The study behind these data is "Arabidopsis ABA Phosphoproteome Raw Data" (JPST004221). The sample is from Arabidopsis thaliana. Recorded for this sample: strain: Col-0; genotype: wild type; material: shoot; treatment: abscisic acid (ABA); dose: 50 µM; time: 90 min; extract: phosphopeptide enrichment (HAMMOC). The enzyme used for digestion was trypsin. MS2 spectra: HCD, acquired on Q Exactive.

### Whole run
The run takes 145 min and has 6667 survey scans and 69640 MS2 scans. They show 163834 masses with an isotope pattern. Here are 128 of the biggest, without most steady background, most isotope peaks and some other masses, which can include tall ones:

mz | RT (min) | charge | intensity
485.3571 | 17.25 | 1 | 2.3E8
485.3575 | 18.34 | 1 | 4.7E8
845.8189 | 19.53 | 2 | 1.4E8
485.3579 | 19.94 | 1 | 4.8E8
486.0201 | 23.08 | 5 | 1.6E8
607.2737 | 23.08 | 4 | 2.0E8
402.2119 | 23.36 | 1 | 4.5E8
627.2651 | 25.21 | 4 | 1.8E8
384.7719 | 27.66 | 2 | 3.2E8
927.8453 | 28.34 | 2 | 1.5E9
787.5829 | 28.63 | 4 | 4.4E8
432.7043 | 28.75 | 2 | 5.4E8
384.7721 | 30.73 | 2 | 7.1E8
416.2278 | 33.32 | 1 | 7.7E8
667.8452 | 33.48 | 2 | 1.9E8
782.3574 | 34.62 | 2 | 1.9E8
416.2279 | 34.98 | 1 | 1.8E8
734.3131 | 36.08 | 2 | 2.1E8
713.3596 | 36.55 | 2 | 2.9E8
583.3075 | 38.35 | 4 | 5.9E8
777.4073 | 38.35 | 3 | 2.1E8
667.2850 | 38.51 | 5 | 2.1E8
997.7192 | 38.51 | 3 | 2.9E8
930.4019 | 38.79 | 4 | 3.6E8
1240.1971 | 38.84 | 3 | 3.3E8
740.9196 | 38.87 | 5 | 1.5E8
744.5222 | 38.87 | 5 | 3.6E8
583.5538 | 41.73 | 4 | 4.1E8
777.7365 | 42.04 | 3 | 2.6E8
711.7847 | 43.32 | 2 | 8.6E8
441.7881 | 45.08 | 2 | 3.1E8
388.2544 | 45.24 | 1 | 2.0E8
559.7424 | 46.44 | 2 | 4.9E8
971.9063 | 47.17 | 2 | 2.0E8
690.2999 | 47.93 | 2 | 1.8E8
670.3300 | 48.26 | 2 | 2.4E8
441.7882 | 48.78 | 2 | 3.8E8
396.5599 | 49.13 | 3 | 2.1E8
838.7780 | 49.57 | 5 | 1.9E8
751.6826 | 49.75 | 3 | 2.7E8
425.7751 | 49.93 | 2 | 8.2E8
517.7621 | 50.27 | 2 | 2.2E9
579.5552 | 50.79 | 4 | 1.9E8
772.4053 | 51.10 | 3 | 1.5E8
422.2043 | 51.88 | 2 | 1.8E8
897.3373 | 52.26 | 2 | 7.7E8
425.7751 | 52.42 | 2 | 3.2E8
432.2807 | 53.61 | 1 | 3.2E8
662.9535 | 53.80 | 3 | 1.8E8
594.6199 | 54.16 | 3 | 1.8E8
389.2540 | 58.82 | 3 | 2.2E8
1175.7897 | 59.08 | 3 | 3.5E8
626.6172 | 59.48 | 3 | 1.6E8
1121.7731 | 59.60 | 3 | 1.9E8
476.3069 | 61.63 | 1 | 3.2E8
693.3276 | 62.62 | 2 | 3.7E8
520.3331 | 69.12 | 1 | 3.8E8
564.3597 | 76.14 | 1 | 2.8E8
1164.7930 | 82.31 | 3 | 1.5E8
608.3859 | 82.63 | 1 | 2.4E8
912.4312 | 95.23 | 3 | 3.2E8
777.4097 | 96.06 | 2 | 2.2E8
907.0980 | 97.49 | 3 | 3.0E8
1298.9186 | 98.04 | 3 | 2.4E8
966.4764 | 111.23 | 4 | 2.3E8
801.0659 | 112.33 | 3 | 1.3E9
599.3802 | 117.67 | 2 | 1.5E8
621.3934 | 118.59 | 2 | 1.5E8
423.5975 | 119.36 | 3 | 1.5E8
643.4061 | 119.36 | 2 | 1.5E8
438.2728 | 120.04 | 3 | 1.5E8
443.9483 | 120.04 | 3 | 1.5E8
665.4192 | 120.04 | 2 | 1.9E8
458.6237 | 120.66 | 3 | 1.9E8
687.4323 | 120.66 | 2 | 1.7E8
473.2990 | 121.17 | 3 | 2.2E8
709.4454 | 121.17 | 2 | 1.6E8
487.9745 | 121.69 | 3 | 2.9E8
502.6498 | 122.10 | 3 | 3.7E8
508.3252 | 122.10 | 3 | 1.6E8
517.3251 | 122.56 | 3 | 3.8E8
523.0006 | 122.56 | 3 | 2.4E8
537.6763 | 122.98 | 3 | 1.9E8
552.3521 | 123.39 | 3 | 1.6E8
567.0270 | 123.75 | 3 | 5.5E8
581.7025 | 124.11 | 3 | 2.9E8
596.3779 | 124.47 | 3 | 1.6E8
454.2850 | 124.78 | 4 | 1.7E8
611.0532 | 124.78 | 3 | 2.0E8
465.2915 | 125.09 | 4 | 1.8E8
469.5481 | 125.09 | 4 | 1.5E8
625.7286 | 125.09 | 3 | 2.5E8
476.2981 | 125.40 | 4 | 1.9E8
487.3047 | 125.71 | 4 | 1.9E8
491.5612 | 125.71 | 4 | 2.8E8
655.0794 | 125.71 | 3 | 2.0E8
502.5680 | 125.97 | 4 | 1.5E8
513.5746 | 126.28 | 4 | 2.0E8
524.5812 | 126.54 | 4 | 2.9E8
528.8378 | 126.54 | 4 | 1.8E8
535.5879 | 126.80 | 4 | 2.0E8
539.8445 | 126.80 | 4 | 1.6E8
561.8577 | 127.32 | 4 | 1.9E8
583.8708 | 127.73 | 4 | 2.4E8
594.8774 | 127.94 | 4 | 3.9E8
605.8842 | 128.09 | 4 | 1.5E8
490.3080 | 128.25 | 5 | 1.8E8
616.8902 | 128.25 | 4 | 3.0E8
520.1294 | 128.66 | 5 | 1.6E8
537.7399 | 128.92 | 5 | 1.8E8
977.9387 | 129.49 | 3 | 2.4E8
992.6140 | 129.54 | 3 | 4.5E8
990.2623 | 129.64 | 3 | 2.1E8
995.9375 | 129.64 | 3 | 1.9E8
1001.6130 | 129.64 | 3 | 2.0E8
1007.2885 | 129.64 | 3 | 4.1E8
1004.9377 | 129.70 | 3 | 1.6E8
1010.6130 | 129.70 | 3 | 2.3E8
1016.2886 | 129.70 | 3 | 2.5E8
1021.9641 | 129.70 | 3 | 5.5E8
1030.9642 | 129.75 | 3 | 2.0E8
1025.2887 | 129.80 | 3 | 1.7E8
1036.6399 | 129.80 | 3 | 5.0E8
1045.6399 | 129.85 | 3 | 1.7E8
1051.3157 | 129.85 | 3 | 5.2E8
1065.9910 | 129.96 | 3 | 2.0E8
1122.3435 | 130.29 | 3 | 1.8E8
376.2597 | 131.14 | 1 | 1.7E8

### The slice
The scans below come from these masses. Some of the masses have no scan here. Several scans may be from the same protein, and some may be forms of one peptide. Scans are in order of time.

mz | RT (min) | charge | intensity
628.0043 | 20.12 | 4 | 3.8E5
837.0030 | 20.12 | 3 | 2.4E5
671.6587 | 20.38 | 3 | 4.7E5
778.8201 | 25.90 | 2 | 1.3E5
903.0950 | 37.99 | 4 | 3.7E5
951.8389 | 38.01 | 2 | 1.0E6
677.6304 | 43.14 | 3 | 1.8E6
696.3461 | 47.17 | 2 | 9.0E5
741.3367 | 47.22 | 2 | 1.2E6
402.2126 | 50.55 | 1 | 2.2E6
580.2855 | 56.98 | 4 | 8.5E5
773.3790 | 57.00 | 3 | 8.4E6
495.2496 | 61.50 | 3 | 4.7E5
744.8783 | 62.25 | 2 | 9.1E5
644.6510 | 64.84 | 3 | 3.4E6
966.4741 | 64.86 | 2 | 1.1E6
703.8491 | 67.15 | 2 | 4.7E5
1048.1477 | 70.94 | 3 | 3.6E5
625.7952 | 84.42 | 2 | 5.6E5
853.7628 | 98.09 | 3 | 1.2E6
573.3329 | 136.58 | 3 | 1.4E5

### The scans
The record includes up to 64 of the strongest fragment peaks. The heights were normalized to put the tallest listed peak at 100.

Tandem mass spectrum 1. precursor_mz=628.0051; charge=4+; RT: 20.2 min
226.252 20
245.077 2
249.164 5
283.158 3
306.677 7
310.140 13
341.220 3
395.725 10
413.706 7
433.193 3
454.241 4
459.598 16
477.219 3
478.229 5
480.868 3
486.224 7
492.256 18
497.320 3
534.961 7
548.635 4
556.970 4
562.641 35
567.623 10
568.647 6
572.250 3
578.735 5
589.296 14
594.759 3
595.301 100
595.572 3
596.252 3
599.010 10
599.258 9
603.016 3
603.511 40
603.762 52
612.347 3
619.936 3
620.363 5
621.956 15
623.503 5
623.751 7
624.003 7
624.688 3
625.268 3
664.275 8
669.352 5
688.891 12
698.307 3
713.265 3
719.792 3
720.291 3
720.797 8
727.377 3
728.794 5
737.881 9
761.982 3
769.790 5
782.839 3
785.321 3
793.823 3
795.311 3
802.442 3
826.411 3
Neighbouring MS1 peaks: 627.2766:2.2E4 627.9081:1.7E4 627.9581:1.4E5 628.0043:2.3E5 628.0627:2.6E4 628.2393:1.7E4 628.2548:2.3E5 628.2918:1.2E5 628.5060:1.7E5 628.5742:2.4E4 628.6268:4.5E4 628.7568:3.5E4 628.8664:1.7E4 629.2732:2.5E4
Fragment annotation: 341.22 = y3 | 497.32 = y4 | 249.16 = y4^2+ | 612.35 = y5 | 306.68 = y5^2+ | 727.38 = y6 | 486.22 = y8^2+ | 572.25 = y10^2+ | 713.27 = y12^2+ | 826.41 = b7 | 413.71 = b7^2+ | 478.23 = b8^2+ | 769.79 = b13^2+ | 477.22 = y8-H2O^2+ | 664.28 = y12-H3PO4^2+ | 728.79 = y13-H3PO4^2+ | 283.16 = b5-NH3^2+ | 720.80 = b13-H3PO4^2+ | 785.32 = b14-H3PO4^2+ | 603.51 = prec-H3PO4^4+ | 623.50 = prec-H2O^4+ | 623.75 = prec-NH3^4+ | 454.24 = RAPE internal | 603.76 = prec-H3PO4^4+ isotope | 624.00 = prec-NH3^4+ isotope
Proposed peptide: KRAPEEDEEDS[Phospho]GDEDDDRPPK
Est. probability: 99%
Protein: At1g47970 (At1g47970, Q9C7Y9)

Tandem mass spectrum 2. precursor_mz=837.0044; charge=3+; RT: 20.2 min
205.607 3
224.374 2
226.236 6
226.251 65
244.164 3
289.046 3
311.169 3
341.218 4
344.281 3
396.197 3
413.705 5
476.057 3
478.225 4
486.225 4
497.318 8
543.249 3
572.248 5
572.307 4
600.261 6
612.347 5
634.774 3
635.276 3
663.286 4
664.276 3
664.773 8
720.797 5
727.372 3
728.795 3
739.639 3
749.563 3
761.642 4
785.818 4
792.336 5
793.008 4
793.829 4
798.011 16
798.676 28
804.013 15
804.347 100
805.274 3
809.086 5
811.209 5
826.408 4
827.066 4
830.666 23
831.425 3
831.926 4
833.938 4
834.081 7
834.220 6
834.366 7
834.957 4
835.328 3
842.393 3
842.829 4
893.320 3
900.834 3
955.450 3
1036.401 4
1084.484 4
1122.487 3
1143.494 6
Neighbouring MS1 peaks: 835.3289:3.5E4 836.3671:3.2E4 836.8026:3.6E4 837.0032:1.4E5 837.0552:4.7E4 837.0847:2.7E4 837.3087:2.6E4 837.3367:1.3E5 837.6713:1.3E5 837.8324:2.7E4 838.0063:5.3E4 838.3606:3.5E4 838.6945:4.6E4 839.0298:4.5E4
Same neutral mass as scan 1, at another charge and at about the same time. The peaks in common include that scan's b7^2+, b8^2+, y3, y4, y5, y6, y8^2+ and y10^2+.
Fragment annotation: 244.16 = y2 | 341.22 = y3 | 497.32 = y4 | 612.35 = y5 | 727.37 = y6 | 842.39 = y7 | 486.23 = y8^2+ | 1143.49 = y10 | 572.25 = y10^2+ | 826.41 = b7 | 413.71 = b7^2+ | 955.45 = b8 | 478.23 = b8^2+ | 1084.48 = b9 | 600.26 = b10^2+ | 664.28 = y12-H3PO4^2+ | 728.80 = y13-H3PO4^2+ | 634.77 = b11-H3PO4^2+ | 663.29 = b12-H3PO4^2+ | 720.80 = b13-H3PO4^2+ | 842.83 = b15-H3PO4^2+ | 804.35 = prec-H3PO4^3+ | 635.28 = b11-H3PO4^2+ isotope
Proposed peptide: KRAPEEDEEDS[Phospho]GDEDDDRPPK
Est. probability: 99%
Protein: At1g47970 (At1g47970, Q9C7Y9)

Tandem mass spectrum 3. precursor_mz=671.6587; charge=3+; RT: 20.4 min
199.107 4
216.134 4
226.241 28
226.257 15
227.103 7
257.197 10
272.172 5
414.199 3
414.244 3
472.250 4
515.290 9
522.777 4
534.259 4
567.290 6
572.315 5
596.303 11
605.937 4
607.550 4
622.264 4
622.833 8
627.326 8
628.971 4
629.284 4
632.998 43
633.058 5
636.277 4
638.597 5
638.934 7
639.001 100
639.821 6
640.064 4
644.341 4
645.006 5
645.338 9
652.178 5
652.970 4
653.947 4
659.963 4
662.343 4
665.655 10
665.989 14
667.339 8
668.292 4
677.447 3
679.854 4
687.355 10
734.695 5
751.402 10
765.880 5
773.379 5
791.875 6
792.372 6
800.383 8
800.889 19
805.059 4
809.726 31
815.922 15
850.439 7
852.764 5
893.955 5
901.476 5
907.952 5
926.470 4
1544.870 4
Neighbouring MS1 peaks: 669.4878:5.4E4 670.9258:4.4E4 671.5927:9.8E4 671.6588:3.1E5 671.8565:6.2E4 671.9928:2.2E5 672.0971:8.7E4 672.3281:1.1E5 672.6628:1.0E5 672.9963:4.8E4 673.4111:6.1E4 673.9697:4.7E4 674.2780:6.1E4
Fragment annotation: 472.25 = y8^2+ | 522.78 = y9^2+ | 572.32 = y10^2+ | 622.83 = y11^2+ | 687.36 = y12^2+ | 751.40 = y13^2+ | 815.92 = y14^2+ | 216.13 = b2 | 926.47 = y8-NH3 | 850.44 = y15-H3PO4^2+ | 893.96 = y16-H3PO4^2+ | 199.11 = b2-NH3 | 414.20 = b4-H3PO4 | 622.26 = b5-H2O | 639.00 = prec-H3PO4^3+ | 665.66 = prec-H2O^3+ | 665.99 = prec-NH3^3+
Proposed peptide: KSS[Phospho]EKETVTPTSERPTR
Est. probability: 98%
Protein: DEK domain-containing chromatin-associated protein 2 (DEK2, Q84JB7)

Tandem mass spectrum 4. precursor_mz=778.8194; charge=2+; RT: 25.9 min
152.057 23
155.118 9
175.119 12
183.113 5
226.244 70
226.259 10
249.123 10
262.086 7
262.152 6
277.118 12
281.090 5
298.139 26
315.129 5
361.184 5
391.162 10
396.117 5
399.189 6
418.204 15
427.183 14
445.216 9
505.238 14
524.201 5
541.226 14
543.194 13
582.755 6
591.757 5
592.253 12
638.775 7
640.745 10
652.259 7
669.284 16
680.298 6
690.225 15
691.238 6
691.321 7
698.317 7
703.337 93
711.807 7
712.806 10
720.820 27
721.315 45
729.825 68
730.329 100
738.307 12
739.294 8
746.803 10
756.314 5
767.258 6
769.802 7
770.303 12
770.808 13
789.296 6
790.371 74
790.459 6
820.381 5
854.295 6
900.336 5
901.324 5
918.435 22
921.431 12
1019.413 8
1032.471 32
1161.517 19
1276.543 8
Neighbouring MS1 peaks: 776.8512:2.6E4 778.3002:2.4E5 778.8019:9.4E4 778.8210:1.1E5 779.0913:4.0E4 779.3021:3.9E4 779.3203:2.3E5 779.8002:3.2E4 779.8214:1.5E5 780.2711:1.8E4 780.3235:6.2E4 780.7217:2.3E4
Fragment annotation: 175.12 = y1 | 592.25 = y4 | 721.32 = y5 | 820.38 = y6 | 1161.52 = y9 | 1276.54 = y10 | 638.78 = y10^2+ | 281.09 = b2 | 396.12 = b3 | 183.11 = b2-H3PO4 | 298.14 = b3-H3PO4 | 729.83 = prec-H3PO4^2+ | 769.80 = prec-H2O^2+ | 770.30 = prec-NH3^2+ | 730.33 = prec-H3PO4^2+ isotope | 770.81 = prec-NH3^2+ isotope
Proposed peptide: LS[Phospho]DHFGVELS[Phospho]HR
Est. probability: 98%
Protein: DEK domain-containing chromatin-associated protein 2 (DEK2, Q84JB7)

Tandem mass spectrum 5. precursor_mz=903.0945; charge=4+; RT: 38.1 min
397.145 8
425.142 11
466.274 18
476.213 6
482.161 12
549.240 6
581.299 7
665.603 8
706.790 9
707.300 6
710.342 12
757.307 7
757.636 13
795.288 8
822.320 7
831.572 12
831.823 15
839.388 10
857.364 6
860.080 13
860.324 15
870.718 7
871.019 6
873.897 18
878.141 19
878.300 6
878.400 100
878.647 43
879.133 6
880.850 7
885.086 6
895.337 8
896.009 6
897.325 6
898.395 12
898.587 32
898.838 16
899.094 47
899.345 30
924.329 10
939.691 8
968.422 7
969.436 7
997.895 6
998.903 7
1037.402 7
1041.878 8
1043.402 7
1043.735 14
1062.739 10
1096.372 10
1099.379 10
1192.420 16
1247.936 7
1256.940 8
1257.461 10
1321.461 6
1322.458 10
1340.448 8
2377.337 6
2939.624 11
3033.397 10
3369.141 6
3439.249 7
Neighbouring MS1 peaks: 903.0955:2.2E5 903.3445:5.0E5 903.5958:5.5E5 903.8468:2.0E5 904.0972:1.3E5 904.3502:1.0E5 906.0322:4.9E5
Fragment annotation: nothing assigned
Proposed peptide: none found

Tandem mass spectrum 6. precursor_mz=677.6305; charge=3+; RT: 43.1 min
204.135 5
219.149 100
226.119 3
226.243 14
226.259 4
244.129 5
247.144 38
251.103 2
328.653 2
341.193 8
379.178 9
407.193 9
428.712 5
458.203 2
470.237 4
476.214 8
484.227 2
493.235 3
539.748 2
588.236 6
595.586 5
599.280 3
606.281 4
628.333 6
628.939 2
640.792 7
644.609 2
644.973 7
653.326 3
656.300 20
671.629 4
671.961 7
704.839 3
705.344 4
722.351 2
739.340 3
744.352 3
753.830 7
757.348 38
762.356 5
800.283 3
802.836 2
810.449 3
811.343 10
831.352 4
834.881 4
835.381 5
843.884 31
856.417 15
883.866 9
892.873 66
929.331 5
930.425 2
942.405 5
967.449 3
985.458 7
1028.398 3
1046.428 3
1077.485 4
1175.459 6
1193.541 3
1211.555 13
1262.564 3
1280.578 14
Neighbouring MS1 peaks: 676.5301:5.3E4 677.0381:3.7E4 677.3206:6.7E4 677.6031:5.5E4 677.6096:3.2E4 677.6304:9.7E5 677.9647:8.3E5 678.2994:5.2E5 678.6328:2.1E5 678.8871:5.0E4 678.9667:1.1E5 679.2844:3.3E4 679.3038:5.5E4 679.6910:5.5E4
Fragment annotation: 204.14 = y2 | 341.19 = y3 | 470.24 = y4 | 599.28 = y5 | 656.30 = y6 | 328.65 = y6^2+ | 757.35 = y7 | 379.18 = y7^2+ | 856.42 = y8 | 428.71 = y8^2+ | 985.46 = y9 | 493.24 = y9^2+ | 1211.56 = y11 | 606.28 = y11^2+ | 753.83 = y13^2+ | 811.34 = y14^2+ | 892.87 = y15^2+ | 595.59 = y15^3+ | 942.41 = y16^2+ | 247.14 = b2 | 653.33 = b5 | 1046.43 = b8 | 1175.46 = b9 | 588.24 = b9^2+ | 739.34 = y7-H2O | 967.45 = y9-H2O | 484.23 = y9-H2O^2+ | 1193.54 = y11-H2O | 1280.58 = y12-H3PO4 | 640.79 = y12-H3PO4^2+ | 704.84 = y13-H3PO4^2+ | 762.36 = y14-H3PO4^2+ | 843.88 = y15-H3PO4^2+ | 883.87 = y15-H2O^2+ | 722.35 = b6-H3PO4 | 1077.49 = b9-H3PO4 | 219.15 = a2 | 644.97 = prec-H3PO4^3+ | 671.63 = prec-H2O^3+ | 671.96 = prec-NH3^3+ | 244.13 = DK internal | 407.19 = YDK internal | 705.34 = y13-H3PO4^2+ isotope
Proposed peptide: FVYDKS[Phospho]PEEVTGEEHGK
Est. probability: 99%
Protein: PYK10-binding protein 1 (PBP1, O04314) (or a close relative)

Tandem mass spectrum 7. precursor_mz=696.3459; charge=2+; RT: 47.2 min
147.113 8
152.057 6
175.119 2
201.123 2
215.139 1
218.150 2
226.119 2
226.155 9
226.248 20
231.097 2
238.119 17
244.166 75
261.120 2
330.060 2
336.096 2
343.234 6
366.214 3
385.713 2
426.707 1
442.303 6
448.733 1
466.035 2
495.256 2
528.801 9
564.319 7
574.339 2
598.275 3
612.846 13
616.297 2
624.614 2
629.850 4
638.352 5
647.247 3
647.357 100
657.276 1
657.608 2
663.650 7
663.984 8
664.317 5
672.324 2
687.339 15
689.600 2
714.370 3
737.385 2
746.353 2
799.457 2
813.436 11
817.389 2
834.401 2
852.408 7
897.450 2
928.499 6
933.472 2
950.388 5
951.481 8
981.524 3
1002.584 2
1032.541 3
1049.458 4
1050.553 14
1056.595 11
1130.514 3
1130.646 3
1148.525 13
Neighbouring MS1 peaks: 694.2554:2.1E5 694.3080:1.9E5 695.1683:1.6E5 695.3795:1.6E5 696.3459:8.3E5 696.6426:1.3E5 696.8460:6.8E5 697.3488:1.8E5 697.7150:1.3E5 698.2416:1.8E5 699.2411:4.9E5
Fragment annotation: 147.11 = y1 | 244.17 = y2 | 343.23 = y3 | 442.30 = y4 | 799.46 = y7 | 928.50 = y8 | 1056.60 = y9 | 528.80 = y9^2+ | 564.32 = y10^2+ | 612.85 = y11^2+ | 336.10 = b3 | 950.39 = b8 | 1049.46 = b9 | 1148.53 = b10 | 226.16 = y2-H2O | 238.12 = b3-H3PO4 | 366.21 = b4-H3PO4 | 495.26 = b5-H3PO4 | 737.39 = b7-H3PO4 | 852.41 = b8-H3PO4 | 426.71 = b8-H3PO4^2+ | 951.48 = b9-H3PO4 | 1050.55 = b10-H3PO4 | 1130.51 = b10-H2O | 647.36 = prec-H3PO4^2+ | 687.34 = prec-H2O^2+
Proposed peptide: S[Phospho]PAKEEIDVVPK
Est. probability: 99%
Protein: DEK domain-containing chromatin-associated protein 2 (DEK2, Q84JB7)

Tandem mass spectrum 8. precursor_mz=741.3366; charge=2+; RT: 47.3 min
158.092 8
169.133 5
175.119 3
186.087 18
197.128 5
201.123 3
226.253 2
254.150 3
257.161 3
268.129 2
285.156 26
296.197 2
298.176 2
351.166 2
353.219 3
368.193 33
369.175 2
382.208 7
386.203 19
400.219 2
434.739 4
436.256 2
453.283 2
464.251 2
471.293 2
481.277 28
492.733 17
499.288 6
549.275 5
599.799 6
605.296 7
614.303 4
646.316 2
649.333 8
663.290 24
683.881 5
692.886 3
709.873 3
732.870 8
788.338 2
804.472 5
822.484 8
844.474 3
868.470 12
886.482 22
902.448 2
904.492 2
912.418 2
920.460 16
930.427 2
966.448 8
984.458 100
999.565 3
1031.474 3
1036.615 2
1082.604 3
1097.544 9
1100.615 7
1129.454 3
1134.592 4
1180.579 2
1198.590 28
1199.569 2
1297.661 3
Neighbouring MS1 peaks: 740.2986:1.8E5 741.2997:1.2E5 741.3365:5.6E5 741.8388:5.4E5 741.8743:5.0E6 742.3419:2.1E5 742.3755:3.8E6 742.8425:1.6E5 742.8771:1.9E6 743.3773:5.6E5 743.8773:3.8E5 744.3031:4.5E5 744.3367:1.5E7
Fragment annotation: nothing assigned
Proposed peptide: unidentified

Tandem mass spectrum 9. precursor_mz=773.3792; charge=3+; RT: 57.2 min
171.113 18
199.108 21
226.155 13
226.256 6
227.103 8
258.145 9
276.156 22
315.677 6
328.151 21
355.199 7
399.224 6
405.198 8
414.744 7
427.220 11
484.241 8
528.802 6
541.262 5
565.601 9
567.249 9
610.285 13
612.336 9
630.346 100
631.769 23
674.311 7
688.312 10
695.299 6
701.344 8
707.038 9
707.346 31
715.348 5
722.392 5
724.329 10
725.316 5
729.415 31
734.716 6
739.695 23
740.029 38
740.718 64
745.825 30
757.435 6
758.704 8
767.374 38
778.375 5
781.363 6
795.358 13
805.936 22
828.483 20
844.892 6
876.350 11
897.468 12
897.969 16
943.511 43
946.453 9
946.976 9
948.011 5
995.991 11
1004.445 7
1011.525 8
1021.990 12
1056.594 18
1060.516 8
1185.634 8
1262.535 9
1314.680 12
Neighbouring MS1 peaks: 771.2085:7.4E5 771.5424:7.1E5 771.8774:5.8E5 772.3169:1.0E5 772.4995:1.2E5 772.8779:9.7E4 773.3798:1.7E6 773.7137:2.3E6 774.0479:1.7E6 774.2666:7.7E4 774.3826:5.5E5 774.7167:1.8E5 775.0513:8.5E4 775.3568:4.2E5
Fragment annotation: 276.16 = y2 | 405.20 = y3 | 630.35 = y5 | 315.68 = y5^2+ | 729.42 = y6 | 828.48 = y7 | 414.74 = y7^2+ | 943.51 = y8 | 1056.59 = y9 | 528.80 = y9^2+ | 1185.63 = y10 | 1314.68 = y11 | 805.94 = y14^2+ | 946.45 = y16^2+ | 995.99 = y17^2+ | 1060.52 = y18^2+ | 707.35 = y18^3+ | 739.70 = y19^3+ | 199.11 = b2 | 328.15 = b3 | 427.22 = b4 | 541.26 = b5 | 876.35 = b8 | 1004.45 = b9 | 567.25 = b10^2+ | 1262.54 = b11 | 631.77 = b11^2+ | 688.31 = b12^2+ | 745.83 = b13^2+ | 795.36 = b14^2+ | 844.89 = b15^2+ | 1021.99 = b18^2+ | 258.15 = y2-H2O | 612.34 = y5-H2O | 897.47 = y16-H3PO4^2+ | 1011.53 = y18-H3PO4^2+ | 610.29 = b6-H3PO4 | 778.38 = b8-H3PO4 | 171.11 = a2 | 399.22 = a4 | 740.72 = prec-H3PO4^3+ | 767.37 = prec-H2O^3+ | 226.16 = PK internal | 227.10 = PE internal | 355.20 = PKE internal | 484.24 = PKEE internal | 740.03 = y19^3+ isotope | 897.97 = y16-H3PO4^2+ isotope
Proposed peptide: TPEVNS[Phospho]PAKEEIDVVPKEEK
Est. probability: 98%
Protein: DEK domain-containing chromatin-associated protein 2 (DEK2, Q84JB7)

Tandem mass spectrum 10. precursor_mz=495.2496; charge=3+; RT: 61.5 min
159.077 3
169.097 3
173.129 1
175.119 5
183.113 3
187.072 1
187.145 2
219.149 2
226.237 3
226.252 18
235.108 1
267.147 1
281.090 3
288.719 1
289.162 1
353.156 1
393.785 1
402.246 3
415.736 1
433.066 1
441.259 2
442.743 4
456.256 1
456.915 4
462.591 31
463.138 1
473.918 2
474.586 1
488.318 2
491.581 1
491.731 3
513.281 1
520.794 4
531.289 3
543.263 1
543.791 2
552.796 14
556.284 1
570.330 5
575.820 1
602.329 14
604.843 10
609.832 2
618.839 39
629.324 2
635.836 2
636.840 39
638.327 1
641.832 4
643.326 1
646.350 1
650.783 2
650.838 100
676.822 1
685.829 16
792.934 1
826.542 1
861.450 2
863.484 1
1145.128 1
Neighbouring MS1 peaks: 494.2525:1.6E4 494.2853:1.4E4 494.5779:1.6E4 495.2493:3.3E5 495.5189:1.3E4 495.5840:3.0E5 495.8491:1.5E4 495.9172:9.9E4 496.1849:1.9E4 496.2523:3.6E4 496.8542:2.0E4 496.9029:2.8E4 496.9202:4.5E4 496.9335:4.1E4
Fragment annotation: 175.12 = y1 | 488.32 = y4 | 861.45 = y7 | 552.80 = y9^2+ | 602.33 = y10^2+ | 685.83 = y11^2+ | 281.09 = b2 | 520.79 = y9-CH4SO^2+ | 543.79 = y9-H2O^2+ | 570.33 = y10-CH4SO^2+ | 636.84 = y11-H3PO4^2+ | 676.82 = y11-H2O^2+ | 183.11 = b2-H3PO4 | 462.59 = prec-H3PO4^3+ | 473.92 = prec-CH4SO^3+
Proposed peptide: IS[Phospho]VSRPEM[Oxidation]SLIR
Est. probability: 85%
Alternatives: none of these - 15%
Protein: Protein virilizer homolog (VIR, F4J8G7)

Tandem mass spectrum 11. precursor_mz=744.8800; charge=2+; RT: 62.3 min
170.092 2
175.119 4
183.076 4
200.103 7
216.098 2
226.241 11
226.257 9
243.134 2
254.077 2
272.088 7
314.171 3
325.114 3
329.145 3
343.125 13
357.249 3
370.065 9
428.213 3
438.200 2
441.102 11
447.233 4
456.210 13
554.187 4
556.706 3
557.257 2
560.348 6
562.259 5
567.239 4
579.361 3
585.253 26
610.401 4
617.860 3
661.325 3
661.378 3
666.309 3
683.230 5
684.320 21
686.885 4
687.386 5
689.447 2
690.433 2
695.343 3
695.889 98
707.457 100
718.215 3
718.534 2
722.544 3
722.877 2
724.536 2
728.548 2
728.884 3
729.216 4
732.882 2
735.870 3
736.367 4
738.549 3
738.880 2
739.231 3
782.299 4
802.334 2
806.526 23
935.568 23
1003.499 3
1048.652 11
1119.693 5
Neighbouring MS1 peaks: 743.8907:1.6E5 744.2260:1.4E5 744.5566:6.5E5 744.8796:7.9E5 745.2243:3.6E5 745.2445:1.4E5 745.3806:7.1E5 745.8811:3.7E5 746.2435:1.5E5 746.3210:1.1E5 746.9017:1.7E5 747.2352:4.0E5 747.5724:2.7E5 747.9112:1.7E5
Fragment annotation: 357.25 = y3 | 610.40 = y5 | 707.46 = y6 | 806.53 = y7 | 935.57 = y8 | 1048.65 = y9 | 1119.69 = y10 | 560.35 = y10^2+ | 617.86 = y11^2+ | 661.38 = y12^2+ | 370.07 = b3 | 441.10 = b4 | 554.19 = b5 | 683.23 = b6 | 782.30 = b7 | 690.43 = y6-NH3 | 272.09 = b3-H3PO4 | 343.13 = b4-H3PO4 | 456.21 = b5-H3PO4 | 585.25 = b6-H3PO4 | 684.32 = b7-H3PO4 | 695.89 = prec-H3PO4^2+ | 735.87 = prec-H2O^2+ | 736.37 = prec-NH3^2+ | 243.13 = LE internal | 314.17 = ALE internal
Proposed peptide: S[Phospho]SDALEVPPRPIK
Est. probability: 95%
Protein: non-specific serine/threonine protein kinase (At1g66940, A0A1P8AVN7)

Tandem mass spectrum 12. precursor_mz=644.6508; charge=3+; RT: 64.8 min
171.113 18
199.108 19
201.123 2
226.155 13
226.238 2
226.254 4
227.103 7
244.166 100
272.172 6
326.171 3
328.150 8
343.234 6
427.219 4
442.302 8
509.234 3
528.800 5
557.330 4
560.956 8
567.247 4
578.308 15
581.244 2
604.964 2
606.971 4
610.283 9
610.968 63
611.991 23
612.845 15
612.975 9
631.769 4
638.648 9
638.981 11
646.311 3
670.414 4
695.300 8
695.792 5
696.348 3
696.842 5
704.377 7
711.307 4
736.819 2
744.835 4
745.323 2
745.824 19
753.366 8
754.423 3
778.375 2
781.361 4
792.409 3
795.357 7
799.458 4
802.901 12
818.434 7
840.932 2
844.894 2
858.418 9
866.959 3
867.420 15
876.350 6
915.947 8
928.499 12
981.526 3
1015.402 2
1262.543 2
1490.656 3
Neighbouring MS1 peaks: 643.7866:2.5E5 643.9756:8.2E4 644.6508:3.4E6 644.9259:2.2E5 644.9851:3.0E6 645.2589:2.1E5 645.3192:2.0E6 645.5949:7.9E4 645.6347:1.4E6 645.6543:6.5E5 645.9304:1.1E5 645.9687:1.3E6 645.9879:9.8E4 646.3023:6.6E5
Compared with scan 9, the neutral mass is about 386.19 Da lighter. Recurring here: scan 9's b3, b4, b8, b10^2+, b11^2+, b13^2+, b14^2+ and b15^2+. Shifted by that mass: that scan's y5 to 244.17 (y2 here), y6 to 343.23 (y3 here), y7 to 442.30 (y4 here), y8 to 557.33 (y5 here), y9 to 670.41 (y6 here).
Fragment annotation: 244.17 = y2 | 343.23 = y3 | 442.30 = y4 | 557.33 = y5 | 670.41 = y6 | 799.46 = y7 | 928.50 = y8 | 528.80 = y9^2+ | 612.85 = y11^2+ | 696.35 = y12^2+ | 753.37 = y13^2+ | 802.90 = y14^2+ | 867.42 = y15^2+ | 915.95 = y16^2+ | 610.97 = y16^3+ | 199.11 = b2 | 328.15 = b3 | 427.22 = b4 | 876.35 = b8 | 567.25 = b10^2+ | 631.77 = b11^2+ | 745.82 = b13^2+ | 795.36 = b14^2+ | 844.89 = b15^2+ | 226.16 = y2-H2O | 704.38 = y13-H3PO4^2+ | 818.43 = y15-H3PO4^2+ | 858.42 = y15-H2O^2+ | 866.96 = y16-H3PO4^2+ | 610.28 = b6-H3PO4 | 778.38 = b8-H3PO4 | 696.84 = b13-H3PO4^2+ | 736.82 = b13-H2O^2+ | 171.11 = a2 | 611.99 = prec-H3PO4^3+ | 638.65 = prec-H2O^3+ | 638.98 = prec-NH3^3+ | 227.10 = PE internal | 326.17 = PEV internal
Proposed peptide: TPEVNS[Phospho]PAKEEIDVVPK
Est. probability: 99%
Protein: DEK domain-containing chromatin-associated protein 2 (DEK2, Q84JB7)

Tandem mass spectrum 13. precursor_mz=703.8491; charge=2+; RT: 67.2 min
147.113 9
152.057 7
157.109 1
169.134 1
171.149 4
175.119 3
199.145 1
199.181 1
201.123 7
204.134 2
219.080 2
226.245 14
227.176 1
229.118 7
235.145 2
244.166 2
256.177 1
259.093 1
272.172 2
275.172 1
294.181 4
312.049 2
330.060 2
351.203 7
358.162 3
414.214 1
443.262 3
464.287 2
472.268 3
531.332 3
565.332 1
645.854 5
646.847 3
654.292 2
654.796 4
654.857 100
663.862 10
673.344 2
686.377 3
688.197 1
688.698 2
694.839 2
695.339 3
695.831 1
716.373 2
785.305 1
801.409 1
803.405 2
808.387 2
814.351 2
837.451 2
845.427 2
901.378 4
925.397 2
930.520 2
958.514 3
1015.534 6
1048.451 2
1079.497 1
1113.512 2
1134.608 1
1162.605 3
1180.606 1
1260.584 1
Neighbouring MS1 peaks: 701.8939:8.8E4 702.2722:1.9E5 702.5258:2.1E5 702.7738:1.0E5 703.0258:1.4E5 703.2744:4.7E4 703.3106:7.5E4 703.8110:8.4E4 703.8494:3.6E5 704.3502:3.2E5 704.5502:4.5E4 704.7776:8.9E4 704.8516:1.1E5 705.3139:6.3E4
Fragment annotation: 147.11 = y1 | 294.18 = y2 | 351.20 = y3 | 464.29 = y4 | 565.33 = y5 | 837.45 = y8 | 256.18 = b2 | 1113.51 = b10 | 1260.58 = b11 | 472.27 = b4-H3PO4 | 673.34 = b6-H3PO4 | 845.43 = b8-H3PO4 | 925.40 = b8-H2O | 958.51 = b9-H3PO4 | 1015.53 = b10-H3PO4 | 1162.61 = b11-H3PO4 | 654.86 = prec-H3PO4^2+ | 694.84 = prec-H2O^2+ | 695.34 = prec-NH3^2+
Proposed peptide: RVFS[Phospho]SNATLGFK
Est. probability: 95%
Protein: Type I inositol polyphosphate 5-phosphatase 2 (IP5P2, Q9FUR2)

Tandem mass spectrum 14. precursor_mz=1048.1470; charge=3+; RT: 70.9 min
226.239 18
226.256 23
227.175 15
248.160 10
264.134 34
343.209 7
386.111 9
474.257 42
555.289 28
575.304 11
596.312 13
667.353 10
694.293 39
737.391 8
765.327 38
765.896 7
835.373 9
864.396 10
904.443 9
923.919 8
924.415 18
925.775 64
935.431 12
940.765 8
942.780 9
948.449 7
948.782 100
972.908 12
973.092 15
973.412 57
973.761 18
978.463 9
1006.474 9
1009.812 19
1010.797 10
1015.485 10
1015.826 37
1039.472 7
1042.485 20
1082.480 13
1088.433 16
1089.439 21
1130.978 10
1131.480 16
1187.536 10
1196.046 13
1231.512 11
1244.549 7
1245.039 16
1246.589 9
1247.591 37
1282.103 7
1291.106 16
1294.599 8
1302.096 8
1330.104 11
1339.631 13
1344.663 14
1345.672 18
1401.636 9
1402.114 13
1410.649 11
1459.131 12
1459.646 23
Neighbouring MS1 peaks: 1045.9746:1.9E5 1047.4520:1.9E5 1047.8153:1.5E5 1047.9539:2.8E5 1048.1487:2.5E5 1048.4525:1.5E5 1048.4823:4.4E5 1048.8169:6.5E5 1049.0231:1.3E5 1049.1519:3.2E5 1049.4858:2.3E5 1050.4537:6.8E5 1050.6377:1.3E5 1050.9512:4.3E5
Fragment annotation: 555.29 = y5 | 835.37 = y7 | 972.91 = y18^2+ | 1130.98 = y21^2+ | 1187.54 = y22^2+ | 1244.55 = y23^2+ | 1401.64 = y27^2+ | 227.18 = b2 | 1294.60 = b25^2+ | 737.39 = y7-H3PO4 | 923.92 = y18-H3PO4^2+ | 1015.49 = prec-H3PO4^3+ | 1042.49 = prec-NH3^3+ | 924.42 = y18-H3PO4^2+ isotope | 1131.48 = y21^2+ isotope
Proposed peptide: LLNGSGLNLSTQPSNHSNGEATDLS[Phospho]PSSHK
Est. probability: 85%
Alternatives: none of these - 15%
Protein: Expressed protein (SLT1, O80926)

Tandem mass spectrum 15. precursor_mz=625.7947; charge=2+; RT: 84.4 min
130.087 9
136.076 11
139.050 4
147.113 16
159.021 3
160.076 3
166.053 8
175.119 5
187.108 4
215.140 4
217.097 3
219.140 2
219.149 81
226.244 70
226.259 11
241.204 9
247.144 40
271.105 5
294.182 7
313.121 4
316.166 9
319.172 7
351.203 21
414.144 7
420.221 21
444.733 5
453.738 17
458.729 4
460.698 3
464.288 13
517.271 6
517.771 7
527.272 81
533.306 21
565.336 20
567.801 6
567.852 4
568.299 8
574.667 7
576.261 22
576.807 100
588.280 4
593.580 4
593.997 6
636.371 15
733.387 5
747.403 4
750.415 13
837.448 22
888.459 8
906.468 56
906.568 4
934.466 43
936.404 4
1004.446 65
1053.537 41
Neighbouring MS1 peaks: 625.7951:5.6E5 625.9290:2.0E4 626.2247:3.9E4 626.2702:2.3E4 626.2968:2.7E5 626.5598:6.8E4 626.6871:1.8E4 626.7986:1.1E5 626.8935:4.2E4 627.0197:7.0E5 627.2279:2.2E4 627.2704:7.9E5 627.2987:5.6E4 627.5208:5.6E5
Compared with scan 13, the neutral mass is about 156.11 Da lighter. Recurring here: scan 13's y1, y2, y3, y4, y5 and y8.
Fragment annotation: 147.11 = y1 | 294.18 = y2 | 351.20 = y3 | 464.29 = y4 | 565.34 = y5 | 636.37 = y6 | 750.42 = y7 | 837.45 = y8 | 1004.45 = y9 | 576.26 = y10^2+ | 247.14 = b2 | 414.14 = b3 | 130.09 = y1-NH3 | 733.39 = y7-NH3 | 906.47 = y9-H3PO4 | 453.74 = y9-H3PO4^2+ | 1053.54 = y10-H3PO4 | 527.27 = y10-H3PO4^2+ | 316.17 = b3-H3PO4 | 588.28 = b6-H3PO4 | 219.15 = a2 | 576.81 = prec-H3PO4^2+ | 215.14 = TL internal
Proposed peptide: VFS[Phospho]SNATLGFK
Est. probability: 99%
Protein: Type I inositol polyphosphate 5-phosphatase 2 (IP5P2, Q9FUR2)

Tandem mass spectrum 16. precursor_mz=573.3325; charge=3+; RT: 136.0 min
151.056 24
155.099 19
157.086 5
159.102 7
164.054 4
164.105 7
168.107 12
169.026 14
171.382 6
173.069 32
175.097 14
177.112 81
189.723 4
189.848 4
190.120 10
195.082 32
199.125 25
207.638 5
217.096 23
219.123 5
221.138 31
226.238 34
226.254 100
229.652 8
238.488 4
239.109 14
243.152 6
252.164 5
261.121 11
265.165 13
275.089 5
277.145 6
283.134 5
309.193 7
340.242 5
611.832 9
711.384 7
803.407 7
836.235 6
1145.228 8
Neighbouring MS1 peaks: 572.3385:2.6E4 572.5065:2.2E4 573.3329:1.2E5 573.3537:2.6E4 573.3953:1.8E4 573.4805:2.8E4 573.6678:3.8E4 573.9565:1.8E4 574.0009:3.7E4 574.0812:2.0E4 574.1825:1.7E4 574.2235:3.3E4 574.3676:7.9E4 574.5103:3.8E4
Fragment annotation: nothing assigned
Proposed peptide: unidentified

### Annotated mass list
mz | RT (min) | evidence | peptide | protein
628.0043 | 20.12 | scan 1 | KRAPEEDEEDS[Phospho]GDEDDDRPPK | At1g47970 (Q9C7Y9)
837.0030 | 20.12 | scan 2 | KRAPEEDEEDS[Phospho]GDEDDDRPPK | At1g47970 (Q9C7Y9)
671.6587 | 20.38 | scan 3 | KSS[Phospho]EKETVTPTSERPTR | DEK2
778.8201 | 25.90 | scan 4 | LS[Phospho]DHFGVELS[Phospho]HR | DEK2
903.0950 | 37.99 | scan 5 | unknown | -
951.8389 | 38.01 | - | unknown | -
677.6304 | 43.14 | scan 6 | FVYDKS[Phospho]PEEVTGEEHGK | PBP1 (or a close relative)
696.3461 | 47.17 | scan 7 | S[Phospho]PAKEEIDVVPK | DEK2
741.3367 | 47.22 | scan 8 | unknown | -
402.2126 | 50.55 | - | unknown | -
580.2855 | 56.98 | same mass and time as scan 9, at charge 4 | TPEVNS[Phospho]PAKEEIDVVPKEEK | DEK2
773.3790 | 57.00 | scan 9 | TPEVNS[Phospho]PAKEEIDVVPKEEK | DEK2
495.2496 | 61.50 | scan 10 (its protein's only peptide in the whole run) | IS[Phospho]VSRPEM[Oxidation]SLIR | VIR (rests on one peptide)
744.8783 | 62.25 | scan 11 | S[Phospho]SDALEVPPRPIK | non-specific serine/threonine protein kinase (A0A1P8AVN7)
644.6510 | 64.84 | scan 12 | TPEVNS[Phospho]PAKEEIDVVPK | DEK2
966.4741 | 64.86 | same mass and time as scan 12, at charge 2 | TPEVNS[Phospho]PAKEEIDVVPK | DEK2
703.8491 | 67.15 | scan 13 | RVFS[Phospho]SNATLGFK | IP5P2
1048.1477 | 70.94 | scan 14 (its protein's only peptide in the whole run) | LLNGSGLNLSTQPSNHSNGEATDLS[Phospho]PSSHK | SLT1 (rests on one peptide)
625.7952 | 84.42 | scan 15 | VFS[Phospho]SNATLGFK | IP5P2
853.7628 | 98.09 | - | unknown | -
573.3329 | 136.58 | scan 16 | unknown | -

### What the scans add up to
- Scans 3, 4, 7, 9 and 12: 5 peptides of DEK domain-containing chromatin-associated protein 2 (DEK2, Q84JB7). These scans cover residues 10-29, 87-103 and 457-468 of its 530 residues.
- Scans 13 and 15: 2 peptides of Type I inositol polyphosphate 5-phosphatase 2 (IP5P2, Q9FUR2). These scans cover residues 280-291 of its 646 residues.